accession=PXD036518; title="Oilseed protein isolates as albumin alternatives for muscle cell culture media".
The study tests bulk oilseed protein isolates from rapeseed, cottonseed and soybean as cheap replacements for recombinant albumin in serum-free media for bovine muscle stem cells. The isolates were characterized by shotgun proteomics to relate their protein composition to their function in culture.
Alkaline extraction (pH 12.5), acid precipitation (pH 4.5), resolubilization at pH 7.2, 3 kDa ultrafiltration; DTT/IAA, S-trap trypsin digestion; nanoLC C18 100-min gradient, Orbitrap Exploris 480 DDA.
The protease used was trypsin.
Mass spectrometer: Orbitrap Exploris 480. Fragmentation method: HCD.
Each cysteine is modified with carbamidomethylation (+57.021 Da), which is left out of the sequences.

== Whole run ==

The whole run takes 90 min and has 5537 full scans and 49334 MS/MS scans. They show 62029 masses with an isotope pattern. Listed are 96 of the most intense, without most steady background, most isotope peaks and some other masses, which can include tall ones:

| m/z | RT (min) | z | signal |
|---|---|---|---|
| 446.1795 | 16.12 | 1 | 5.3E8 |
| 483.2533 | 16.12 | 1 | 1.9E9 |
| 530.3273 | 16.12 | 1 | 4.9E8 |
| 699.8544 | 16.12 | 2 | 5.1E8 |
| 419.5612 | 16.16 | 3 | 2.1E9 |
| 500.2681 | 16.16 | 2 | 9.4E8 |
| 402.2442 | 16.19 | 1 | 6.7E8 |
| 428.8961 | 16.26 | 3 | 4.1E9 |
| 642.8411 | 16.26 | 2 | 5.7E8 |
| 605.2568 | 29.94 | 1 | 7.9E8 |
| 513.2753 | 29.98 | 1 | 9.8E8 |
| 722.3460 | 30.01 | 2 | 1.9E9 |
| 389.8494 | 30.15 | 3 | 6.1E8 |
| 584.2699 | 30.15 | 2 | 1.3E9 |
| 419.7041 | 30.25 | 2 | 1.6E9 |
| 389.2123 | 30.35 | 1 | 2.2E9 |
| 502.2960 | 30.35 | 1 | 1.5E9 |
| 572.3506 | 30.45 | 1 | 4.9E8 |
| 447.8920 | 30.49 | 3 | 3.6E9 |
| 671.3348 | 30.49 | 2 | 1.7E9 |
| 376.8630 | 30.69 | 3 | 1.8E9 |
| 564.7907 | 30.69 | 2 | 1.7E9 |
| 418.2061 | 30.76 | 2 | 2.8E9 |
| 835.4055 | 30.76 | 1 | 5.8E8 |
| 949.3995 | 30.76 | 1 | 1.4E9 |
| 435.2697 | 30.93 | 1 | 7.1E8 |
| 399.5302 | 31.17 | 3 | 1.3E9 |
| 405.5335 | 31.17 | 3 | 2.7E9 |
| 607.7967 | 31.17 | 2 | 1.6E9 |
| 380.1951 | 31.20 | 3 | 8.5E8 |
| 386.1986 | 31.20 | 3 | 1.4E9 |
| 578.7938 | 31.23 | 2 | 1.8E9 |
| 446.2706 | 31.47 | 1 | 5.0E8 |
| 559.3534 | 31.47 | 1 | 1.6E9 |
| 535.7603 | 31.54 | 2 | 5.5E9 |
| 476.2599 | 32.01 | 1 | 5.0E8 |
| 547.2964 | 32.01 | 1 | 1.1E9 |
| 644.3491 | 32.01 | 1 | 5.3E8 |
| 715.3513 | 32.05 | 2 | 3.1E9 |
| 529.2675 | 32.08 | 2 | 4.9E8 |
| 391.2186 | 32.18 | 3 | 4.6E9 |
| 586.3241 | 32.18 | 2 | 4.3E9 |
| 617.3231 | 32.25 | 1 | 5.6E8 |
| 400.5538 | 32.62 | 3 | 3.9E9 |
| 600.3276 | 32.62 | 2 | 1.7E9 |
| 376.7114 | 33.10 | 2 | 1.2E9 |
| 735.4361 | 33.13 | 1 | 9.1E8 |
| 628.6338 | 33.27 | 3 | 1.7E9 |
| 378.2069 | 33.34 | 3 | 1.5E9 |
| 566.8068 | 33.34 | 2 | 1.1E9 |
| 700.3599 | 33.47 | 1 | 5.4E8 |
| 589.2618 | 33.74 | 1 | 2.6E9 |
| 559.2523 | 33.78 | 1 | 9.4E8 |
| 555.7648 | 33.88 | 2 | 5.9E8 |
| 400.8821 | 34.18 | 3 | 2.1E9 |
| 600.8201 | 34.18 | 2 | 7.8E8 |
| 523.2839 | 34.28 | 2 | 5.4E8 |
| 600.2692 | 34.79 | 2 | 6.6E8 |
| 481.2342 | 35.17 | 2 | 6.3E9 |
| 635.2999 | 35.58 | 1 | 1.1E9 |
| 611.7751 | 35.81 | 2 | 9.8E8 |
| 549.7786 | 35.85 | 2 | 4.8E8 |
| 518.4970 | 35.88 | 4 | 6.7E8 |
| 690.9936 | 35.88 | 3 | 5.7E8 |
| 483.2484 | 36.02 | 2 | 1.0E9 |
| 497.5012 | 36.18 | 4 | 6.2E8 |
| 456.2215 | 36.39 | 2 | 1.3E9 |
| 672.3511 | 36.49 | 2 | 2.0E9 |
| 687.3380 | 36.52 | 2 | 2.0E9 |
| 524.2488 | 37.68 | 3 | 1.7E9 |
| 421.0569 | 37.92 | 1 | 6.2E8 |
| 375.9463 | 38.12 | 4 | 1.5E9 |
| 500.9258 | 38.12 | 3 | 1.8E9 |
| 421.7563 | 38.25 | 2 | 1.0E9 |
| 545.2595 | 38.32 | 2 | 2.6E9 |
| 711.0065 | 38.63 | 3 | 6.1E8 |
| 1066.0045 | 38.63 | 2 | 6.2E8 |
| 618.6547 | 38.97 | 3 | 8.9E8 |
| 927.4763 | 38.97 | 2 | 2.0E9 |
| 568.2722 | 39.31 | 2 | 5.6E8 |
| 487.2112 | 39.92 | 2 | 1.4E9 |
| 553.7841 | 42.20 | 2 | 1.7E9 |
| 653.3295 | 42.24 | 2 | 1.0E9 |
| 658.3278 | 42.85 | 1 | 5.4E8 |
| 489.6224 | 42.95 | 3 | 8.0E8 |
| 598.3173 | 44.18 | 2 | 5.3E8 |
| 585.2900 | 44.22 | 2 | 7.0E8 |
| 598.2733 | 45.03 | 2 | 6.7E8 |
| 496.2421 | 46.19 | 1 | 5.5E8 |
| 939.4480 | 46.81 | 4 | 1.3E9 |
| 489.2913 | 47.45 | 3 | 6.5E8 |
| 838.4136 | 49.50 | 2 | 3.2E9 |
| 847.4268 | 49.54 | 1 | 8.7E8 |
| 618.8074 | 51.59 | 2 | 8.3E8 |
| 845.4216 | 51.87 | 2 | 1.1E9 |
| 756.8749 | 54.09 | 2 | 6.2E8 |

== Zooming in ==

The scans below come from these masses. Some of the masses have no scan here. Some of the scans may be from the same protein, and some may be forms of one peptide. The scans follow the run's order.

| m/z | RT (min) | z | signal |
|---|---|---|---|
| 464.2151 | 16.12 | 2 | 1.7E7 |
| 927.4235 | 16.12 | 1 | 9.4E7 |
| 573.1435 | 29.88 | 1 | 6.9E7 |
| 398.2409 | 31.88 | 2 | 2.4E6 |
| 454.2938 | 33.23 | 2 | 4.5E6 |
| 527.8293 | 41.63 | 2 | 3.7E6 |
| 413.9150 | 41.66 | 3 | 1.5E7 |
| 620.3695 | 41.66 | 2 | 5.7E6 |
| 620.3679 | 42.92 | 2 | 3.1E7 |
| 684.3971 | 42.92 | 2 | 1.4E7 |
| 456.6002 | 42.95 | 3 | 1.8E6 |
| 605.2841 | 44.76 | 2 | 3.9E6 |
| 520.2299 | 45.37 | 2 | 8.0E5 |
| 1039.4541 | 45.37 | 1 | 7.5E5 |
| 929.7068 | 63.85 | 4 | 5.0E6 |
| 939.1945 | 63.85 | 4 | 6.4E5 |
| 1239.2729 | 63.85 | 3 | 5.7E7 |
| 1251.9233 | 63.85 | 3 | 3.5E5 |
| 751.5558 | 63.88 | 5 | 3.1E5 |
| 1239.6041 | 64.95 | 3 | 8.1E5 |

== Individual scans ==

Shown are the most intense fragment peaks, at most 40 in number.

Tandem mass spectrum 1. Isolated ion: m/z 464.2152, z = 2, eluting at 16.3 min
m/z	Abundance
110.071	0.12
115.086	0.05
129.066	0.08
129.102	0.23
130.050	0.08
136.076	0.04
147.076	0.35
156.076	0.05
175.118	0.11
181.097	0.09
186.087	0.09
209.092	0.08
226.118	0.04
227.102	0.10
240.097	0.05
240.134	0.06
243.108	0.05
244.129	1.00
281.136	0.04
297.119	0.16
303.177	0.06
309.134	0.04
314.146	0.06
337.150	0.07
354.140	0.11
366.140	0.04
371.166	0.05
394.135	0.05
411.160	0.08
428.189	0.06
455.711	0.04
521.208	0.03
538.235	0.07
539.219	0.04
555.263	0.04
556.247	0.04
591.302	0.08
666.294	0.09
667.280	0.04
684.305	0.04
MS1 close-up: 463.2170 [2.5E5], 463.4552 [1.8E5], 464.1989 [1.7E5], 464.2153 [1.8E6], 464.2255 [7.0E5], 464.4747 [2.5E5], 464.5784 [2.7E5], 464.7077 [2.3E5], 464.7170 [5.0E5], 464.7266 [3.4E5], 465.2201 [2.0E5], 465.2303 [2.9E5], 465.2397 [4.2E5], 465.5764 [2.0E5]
Peptide matches: {"QGQGGQQPQ": "99%"}
What each peak is:
y1-18	129.066
y1-17	130.050
y1	147.076
b2	186.087
y2-18	226.118
y2-17	227.102
internal GQG	243.108
y2	244.129
b3-17	297.119
b3	314.146
b4-17	354.140
b4	371.166
b5-17	411.160
b5	428.189
b6-18	538.235
b6-17	539.219
b6	556.247
b7-18	666.294
b7-17	667.280
b7	684.305

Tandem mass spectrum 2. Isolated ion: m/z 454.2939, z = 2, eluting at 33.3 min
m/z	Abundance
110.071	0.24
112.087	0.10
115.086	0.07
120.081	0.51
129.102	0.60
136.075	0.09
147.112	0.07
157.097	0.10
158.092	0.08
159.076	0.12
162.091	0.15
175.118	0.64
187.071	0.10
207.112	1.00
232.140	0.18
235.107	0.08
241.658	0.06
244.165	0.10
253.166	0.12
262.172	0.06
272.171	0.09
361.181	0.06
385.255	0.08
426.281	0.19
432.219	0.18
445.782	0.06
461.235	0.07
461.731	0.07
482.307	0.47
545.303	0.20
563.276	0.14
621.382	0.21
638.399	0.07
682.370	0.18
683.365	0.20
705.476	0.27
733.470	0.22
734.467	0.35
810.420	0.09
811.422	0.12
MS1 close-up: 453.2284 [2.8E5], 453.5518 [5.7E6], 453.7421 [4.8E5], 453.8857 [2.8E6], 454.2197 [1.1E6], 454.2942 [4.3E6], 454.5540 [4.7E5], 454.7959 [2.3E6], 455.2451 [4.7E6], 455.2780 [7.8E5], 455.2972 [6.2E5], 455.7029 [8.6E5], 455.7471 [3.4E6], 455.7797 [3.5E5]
Peptide matches: {"GVIRPPLR": "99%"}
What each peak is:
imm R-17	112.087
a2	129.102
b2	157.097
y1-17	158.092
y1	175.118
y4^2	241.658
b5-18^2	253.166
b5^2	262.172
y3	385.255
b4	426.281
prec-17^2	445.782
y4	482.307
y5-17	621.382
a7	705.476
b7	733.470
y6-17	734.467

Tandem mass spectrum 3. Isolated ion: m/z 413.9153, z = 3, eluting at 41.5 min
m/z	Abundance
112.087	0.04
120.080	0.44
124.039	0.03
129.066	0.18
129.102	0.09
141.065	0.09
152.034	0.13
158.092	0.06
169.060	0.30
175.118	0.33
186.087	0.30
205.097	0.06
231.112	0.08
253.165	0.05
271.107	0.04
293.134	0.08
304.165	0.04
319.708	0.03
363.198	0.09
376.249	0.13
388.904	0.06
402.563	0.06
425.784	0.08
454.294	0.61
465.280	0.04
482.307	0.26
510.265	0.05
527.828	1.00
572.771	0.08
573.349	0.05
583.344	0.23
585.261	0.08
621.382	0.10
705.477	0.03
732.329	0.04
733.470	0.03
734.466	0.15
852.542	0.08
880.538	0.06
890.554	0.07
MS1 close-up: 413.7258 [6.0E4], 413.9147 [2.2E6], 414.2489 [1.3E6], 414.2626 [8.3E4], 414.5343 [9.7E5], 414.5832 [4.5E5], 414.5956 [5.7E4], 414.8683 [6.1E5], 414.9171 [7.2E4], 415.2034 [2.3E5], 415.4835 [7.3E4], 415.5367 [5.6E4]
Peptide matches: {"GQFGVIRPPLR": "99%"}
What each peak is:
imm R-17	112.087
imm F	120.080
a2	158.092
b2-17	169.060
y1	175.118
b2	186.087
internal FG	205.097
internal FGV	304.165
y5^2	319.708
y6^2	376.249
y7^2	425.784
y8^2	454.294
y4-17	465.280
y4	482.307
y9^2	527.828
y10-17^2	583.344
y5-17	621.382
y6-17	734.466
y8-17	890.554

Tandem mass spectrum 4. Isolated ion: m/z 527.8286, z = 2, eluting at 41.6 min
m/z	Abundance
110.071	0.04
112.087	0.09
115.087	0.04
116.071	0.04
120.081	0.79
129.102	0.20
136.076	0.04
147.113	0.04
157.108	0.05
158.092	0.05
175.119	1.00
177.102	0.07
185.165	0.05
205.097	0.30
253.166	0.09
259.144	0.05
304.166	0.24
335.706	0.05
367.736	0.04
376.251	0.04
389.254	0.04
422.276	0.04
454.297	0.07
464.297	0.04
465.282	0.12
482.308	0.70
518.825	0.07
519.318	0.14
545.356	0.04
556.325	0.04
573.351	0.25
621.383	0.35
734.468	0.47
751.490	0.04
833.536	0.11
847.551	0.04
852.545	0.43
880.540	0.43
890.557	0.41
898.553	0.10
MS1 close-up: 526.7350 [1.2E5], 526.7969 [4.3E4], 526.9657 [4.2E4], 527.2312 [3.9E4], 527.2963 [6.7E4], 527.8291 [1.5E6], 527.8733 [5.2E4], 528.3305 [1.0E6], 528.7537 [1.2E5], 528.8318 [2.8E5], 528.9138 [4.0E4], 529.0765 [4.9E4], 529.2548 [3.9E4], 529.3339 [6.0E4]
Against scan 2, this peptide measures about 147.07 Da heavier. Shared peaks include scan 2's y1 and y4. Shifted by that mass, divided by the ion's charge: scan 2's b2 to 304.166 (b3 here), b4 to 573.351 (b5 here), b5^2 to 335.706 (b6^2 here), b7 to 880.540 (b8 here).
Peptide matches: {"FGVIRPPLR": "99%"}
What each peak is:
imm R-17	112.087
imm F	120.081
y1-18	157.108
y1-17	158.092
y1	175.119
a2	177.102
b2	205.097
b3	304.166
b6^2	335.706
y6-17^2	367.736
y6^2	376.251
y8^2	454.297
y4-18	464.297
y4-17	465.282
y4	482.308
prec-18^2	518.825
prec-17^2	519.318
a5	545.356
b5-17	556.325
b5	573.351
y5-17	621.383
y6-17	734.468
y6	751.490
y7-17	833.536
a8	852.545
b8	880.540
y8-17	890.557

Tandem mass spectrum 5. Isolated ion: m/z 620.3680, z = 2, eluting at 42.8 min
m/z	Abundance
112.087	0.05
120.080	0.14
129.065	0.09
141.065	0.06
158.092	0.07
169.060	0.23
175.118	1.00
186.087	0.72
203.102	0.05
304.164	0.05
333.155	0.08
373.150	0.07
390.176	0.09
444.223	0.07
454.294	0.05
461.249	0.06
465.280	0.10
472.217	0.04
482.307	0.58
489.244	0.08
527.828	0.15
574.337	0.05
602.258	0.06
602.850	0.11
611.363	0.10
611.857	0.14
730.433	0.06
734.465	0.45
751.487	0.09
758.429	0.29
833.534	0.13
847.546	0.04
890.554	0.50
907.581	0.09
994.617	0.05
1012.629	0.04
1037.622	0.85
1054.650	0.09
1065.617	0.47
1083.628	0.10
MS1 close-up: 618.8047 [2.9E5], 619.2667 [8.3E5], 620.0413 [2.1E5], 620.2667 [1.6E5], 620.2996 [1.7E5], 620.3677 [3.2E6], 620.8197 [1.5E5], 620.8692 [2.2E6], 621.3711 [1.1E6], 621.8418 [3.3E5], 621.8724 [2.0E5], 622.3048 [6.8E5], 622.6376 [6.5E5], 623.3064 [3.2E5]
The same neutral mass as scan 3, at another charge. Recurring here: that scan's b2, y1, y4, y8^2 and y9^2.
Peptide matches: {"GQFGVIRPPLR": "99%"}
What each peak is:
imm R-17	112.087
imm F	120.080
a2	158.092
b2-17	169.060
y1	175.118
b2	186.087
internal FGV	304.164
b3	333.155
b4-17	373.150
b4	390.176
y8^2	454.294
a5	461.249
y4-17	465.280
b5-17	472.217
y4	482.307
b5	489.244
y9^2	527.828
prec-18^2	611.363
prec-17^2	611.857
a7	730.433
y6-17	734.465
y6	751.487
b7	758.429
y7-17	833.534
y8-17	890.554
y8	907.581
y9-17	1037.622
y9	1054.650
b10	1065.617

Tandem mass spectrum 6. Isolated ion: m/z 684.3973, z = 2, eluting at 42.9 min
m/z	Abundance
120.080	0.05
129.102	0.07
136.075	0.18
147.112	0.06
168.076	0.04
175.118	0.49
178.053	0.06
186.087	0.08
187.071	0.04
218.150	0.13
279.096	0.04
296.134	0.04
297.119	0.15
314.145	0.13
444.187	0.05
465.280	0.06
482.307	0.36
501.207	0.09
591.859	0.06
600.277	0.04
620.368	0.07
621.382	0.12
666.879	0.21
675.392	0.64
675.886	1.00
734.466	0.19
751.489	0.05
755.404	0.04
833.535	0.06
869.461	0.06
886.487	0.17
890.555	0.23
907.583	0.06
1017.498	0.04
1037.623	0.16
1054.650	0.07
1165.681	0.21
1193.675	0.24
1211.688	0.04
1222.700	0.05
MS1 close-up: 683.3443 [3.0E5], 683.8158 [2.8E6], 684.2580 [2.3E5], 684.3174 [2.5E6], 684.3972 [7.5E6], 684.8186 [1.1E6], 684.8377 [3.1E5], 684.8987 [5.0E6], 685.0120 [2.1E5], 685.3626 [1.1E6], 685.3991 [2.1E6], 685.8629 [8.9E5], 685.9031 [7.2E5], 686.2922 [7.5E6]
Against scan 3, the neutral mass is about 128.06 Da heavier. Shared peaks include that scan's y1 and y4. Moved by the same mass, divided by the ion's charge: scan 3's b2 to 314.145 (b3 here), y9^2 to 591.859 (y10^2 here).
Peptide matches: {"QGQFGVIRPPLR": "99%"}
What each peak is:
imm F	120.080
b2-18	168.076
y1	175.118
b2	186.087
b3-18	296.134
b3-17	297.119
b3	314.145
b4-17	444.187
y4-17	465.280
y4	482.307
b5-17	501.207
y10^2	591.859
b6-17	600.277
y11^2	620.368
y5-17	621.382
prec-18^2	675.392
prec-17^2	675.886
y6-17	734.466
y6	751.489
y7-17	833.535
b8-17	869.461
b8	886.487
y8-17	890.555
y8	907.583
y9-17	1037.623
y9	1054.650
y10-17	1165.681
b11	1193.675
y11-17	1222.700

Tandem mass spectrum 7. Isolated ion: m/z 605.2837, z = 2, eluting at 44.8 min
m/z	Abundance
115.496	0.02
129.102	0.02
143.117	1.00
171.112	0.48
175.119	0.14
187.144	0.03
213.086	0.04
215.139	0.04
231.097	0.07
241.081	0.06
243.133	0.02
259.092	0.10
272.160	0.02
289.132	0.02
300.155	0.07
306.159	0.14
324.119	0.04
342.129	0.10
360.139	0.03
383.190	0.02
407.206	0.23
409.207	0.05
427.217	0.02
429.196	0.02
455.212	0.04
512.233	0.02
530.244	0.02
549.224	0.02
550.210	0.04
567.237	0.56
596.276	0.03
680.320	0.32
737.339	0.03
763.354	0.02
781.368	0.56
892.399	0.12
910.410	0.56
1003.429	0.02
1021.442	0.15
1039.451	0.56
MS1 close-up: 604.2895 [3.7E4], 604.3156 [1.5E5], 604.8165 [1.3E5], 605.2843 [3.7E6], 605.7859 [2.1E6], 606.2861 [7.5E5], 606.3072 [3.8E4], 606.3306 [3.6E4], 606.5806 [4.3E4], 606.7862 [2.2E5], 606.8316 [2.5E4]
Peptide matches: {"GLEETLCTMR": "99%"}
What each peak is:
a2	143.117
b2	171.112
y1	175.119
internal TL-28	187.144
internal ET-18	213.086
internal TL	215.139
internal ET	231.097
internal EE-18	241.081
internal LE	243.133
internal EE	259.092
a3	272.160
y2-17	289.132
b3	300.155
y2	306.159
internal EET-18	342.129
internal EET	360.139
y3	407.206
b4	429.196
b5-18	512.233
b5	530.244
y4-18	549.224
y4-17	550.210
y4	567.237
prec-18^2	596.276
y5	680.320
y6-18	763.354
y6	781.368
y7-18	892.399
y7	910.410
y8-18	1021.442
y8	1039.451

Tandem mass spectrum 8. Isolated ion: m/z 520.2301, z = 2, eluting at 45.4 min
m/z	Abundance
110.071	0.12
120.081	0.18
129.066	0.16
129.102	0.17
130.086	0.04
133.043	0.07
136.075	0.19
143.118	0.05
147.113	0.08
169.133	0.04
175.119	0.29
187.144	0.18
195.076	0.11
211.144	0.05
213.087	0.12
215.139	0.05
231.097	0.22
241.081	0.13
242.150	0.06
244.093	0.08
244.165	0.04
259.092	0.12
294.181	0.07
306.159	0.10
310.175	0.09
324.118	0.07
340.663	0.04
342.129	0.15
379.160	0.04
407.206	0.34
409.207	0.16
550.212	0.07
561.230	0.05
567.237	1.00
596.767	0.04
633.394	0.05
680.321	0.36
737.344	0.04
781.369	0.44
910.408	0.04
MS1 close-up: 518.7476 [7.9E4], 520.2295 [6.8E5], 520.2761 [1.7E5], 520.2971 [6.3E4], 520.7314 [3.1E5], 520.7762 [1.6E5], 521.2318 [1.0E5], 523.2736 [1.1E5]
Against scan 7, this peptide measures about 170.11 Da lighter. The peaks in common include scan 7's y1, y2, y3, y4, y5, y6 and y7. Moved by the same mass: that scan's b4 to 259.092 (b2 here).
Peptide matches: {"EETLCTMR": "99%"}
What each peak is:
imm C(cam)	133.043
y1	175.119
internal TL-28	187.144
internal TL	215.139
a2	231.097
b2-18	241.081
b2	259.092
y2	306.159
y5^2	340.663
b3-18	342.129
y3	407.206
y4-17	550.212
y4	567.237
y5	680.321
y6	781.369
y7	910.408

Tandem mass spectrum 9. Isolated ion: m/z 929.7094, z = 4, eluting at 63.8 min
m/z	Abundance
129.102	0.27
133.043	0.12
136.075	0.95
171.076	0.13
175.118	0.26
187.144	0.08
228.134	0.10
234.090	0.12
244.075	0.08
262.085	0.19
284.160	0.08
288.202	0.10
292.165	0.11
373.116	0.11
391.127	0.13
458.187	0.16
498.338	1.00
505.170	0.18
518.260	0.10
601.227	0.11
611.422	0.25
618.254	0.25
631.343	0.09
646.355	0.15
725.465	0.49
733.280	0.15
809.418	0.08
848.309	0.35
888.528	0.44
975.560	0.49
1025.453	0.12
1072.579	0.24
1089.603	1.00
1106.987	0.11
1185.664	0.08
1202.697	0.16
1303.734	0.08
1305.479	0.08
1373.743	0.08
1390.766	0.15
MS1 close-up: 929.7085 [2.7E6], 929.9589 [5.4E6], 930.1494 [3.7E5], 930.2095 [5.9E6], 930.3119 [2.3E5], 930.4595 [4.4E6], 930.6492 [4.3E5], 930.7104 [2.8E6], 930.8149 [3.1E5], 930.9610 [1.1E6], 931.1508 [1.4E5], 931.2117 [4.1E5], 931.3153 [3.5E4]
Peptide matches: {"CTENLDDPSSADVYKPSLGYISTLNSYNLPILR": "99%"}
What each peak is:
a1	133.043
imm Y	136.075
y1	175.118
internal NL	228.134
a2	234.090
b2-18	244.075
b2	262.085
y2	288.202
internal YK	292.165
b3-18	373.116
b3	391.127
internal NLDD	458.187
y4	498.338
b4	505.170
internal PSLGY	518.260
b5-17	601.227
y5	611.422
b5	618.254
internal PSLGYI	631.343
y6	725.465
b6	733.280
b7	848.309
y7	888.528
y8	975.560
b19^2	1025.453
y9-17	1072.579
y9	1089.603
b20^2	1106.987
y10-17	1185.664
y10	1202.697
y11	1303.734
b12	1305.479
y12-17	1373.743
y12	1390.766

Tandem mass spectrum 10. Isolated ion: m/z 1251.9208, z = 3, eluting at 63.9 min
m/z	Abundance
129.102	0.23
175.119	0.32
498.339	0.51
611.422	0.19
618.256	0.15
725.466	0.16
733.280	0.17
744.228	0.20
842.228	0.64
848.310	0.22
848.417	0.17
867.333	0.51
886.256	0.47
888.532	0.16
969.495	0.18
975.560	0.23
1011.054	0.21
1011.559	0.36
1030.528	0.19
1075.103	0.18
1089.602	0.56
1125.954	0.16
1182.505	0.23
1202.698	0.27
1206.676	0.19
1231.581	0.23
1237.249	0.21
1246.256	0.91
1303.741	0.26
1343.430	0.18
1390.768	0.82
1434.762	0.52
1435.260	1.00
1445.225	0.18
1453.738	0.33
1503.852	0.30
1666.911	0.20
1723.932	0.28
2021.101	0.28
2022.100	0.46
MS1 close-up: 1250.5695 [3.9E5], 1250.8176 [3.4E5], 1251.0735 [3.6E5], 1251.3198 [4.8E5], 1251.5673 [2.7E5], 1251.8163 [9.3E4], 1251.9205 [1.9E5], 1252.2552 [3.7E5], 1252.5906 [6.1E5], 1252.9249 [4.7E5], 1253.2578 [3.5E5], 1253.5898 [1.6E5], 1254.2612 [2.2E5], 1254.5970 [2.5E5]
Relative to scan 9, this peptide measures about 37.93 Da heavier. The peaks in common include scan 9's y4, y5, y6, y7, y8, y9, y11 and y12. Moved by the same mass, divided by the ion's charge: that scan's b7 to 886.256, b12 to 1343.430, b20^2 to 1125.954.
Peptide matches: {"CTENLDDPSSADVYKPSLGYISTLNSYNLPILR, carrying a calcium ion in place of two protons (+37.947 Da) at an undetermined site": "90%"}
What each peak is:
y1	175.119
y4	498.339
y5	611.422
b5	618.256
y6	725.466
b6	733.280
b15^2	867.333
b7	886.256
y7	888.532
y8	975.560
y18^2	1011.054
y18^2 M+1	1011.559
y19^2	1075.103
y9	1089.602
b20^2	1125.954
b21^2	1182.505
prec-17^3	1246.256
y11	1303.741
b12	1343.430
y12	1390.768
y26^2	1434.762
y26^2 M+1	1435.260
y13	1503.852
y14	1666.911
y15	1723.932
y18	2021.101
y18 M+1	2022.100

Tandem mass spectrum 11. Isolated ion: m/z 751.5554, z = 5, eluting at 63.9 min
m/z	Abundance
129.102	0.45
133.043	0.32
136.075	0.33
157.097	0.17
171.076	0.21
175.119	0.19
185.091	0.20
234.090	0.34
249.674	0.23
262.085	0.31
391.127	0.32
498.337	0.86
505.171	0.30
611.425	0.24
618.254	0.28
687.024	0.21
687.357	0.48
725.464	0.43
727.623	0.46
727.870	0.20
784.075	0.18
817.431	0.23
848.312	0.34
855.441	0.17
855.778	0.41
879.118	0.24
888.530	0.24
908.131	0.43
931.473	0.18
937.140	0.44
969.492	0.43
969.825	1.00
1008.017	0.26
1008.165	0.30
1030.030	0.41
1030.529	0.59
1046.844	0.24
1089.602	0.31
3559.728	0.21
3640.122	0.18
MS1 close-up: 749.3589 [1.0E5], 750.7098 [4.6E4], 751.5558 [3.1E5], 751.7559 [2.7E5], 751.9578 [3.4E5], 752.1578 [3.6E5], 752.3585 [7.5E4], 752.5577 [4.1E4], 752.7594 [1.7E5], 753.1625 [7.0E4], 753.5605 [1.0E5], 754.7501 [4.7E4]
Peptide matches: no peptide assigned

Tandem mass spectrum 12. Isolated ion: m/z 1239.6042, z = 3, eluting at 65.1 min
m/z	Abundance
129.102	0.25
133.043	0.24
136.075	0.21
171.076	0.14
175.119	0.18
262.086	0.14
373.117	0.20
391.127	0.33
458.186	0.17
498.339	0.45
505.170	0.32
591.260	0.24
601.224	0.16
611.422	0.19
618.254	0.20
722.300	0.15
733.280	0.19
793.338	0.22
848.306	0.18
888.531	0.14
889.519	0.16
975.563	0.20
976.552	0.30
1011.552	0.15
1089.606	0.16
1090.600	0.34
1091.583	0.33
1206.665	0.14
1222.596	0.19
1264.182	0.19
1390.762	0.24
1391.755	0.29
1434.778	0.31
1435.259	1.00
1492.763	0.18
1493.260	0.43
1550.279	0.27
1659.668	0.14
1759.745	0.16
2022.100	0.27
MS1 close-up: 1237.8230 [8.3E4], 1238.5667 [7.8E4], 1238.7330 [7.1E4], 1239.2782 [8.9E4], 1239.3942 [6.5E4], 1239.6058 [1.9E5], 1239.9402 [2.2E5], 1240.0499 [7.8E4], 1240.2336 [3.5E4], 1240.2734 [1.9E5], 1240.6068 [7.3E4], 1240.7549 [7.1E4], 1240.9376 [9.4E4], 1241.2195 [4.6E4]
Against scan 9, this peptide measures about 0.98 Da heavier. The peaks in common include scan 9's b5, b6, b7, y1, y4, y5, y7 and y8. Shifted by that mass: scan 9's y9 to 1090.600, y12 to 1391.755.
Peptide matches: {"CTENLDDPSSADVYKPSLGYISTLN[+0.9840]SYNLPILR": "55%", "CTENLDDPSSADVYKPSLGYISTLNSYN[+0.9840]LPILR": "20%", "none of these": "25%"}
Too few site-determining ions to place the modification firmly.
What each peak is (first sequence):
a1	133.043
imm Y	136.075
y1	175.119
b2	262.086
b3-18	373.117
b3	391.127
internal NLDD	458.186
y4	498.339
b4	505.170
b5-17	601.224
y5	611.422
b5	618.254
b6	733.280
b7	848.306
y7	888.531
y8	975.563
y18^2	1011.552
y9	1090.600
y21^2	1206.665
y22^2	1264.182
y12	1391.755
y26^2	1435.259
y27^2	1492.763
y27^2 M+1	1493.260
y28^2	1550.279
y18	2022.100

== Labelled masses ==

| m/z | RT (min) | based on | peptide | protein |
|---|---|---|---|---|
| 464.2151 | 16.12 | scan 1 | QGQGGQQPQ | CRU4 |
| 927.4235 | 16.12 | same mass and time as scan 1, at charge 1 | QGQGGQQPQ | CRU4 |
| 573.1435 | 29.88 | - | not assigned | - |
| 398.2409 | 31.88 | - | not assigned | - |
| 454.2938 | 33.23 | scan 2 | GVIRPPLR | CRU4 |
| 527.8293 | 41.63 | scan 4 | FGVIRPPLR | CRU4 |
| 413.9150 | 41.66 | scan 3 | GQFGVIRPPLR | CRU4 |
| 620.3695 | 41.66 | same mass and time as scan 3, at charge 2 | GQFGVIRPPLR | CRU4 |
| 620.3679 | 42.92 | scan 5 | GQFGVIRPPLR | CRU4 |
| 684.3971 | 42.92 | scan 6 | QGQFGVIRPPLR | CRU4 |
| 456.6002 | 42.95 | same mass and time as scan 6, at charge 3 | QGQFGVIRPPLR | CRU4 |
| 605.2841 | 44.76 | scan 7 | GLEETLCTMR | CRU4 |
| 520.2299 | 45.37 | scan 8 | EETLCTMR | CRU4 |
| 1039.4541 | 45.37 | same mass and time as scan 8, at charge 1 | EETLCTMR | CRU4 |
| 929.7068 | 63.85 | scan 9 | CTENLDDPSSADVYKPSLGYISTLNSYNLPILR | CRU4 |
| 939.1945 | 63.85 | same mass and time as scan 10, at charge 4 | CTENLDDPSSADVYKPSLGYISTLNSYNLPILR with a calcium ion in place of two protons (+37.947 Da) (unlocalised) | CRU4 |
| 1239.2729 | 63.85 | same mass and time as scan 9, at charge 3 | CTENLDDPSSADVYKPSLGYISTLNSYNLPILR | CRU4 |
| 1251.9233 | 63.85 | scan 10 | CTENLDDPSSADVYKPSLGYISTLNSYNLPILR plus a calcium ion in place of two protons (+37.947 Da), site not determined | CRU4 |
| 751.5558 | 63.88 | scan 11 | not assigned | - |
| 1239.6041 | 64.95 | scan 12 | CTENLDDPSSADVYKPSLGYISTLN[+0.9840]SYNLPILR (uncertain) | CRU4, if the peptide is right |

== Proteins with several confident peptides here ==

- Scans 1, 2, 3, 4, 5, 6, 7, 8, 9 and 10: 8 peptides of Cruciferin CRU4 (CRU4, P33522). These scans cover residues 252-272 and 277-319 of its 465 residues. Scan 12 may belong here too.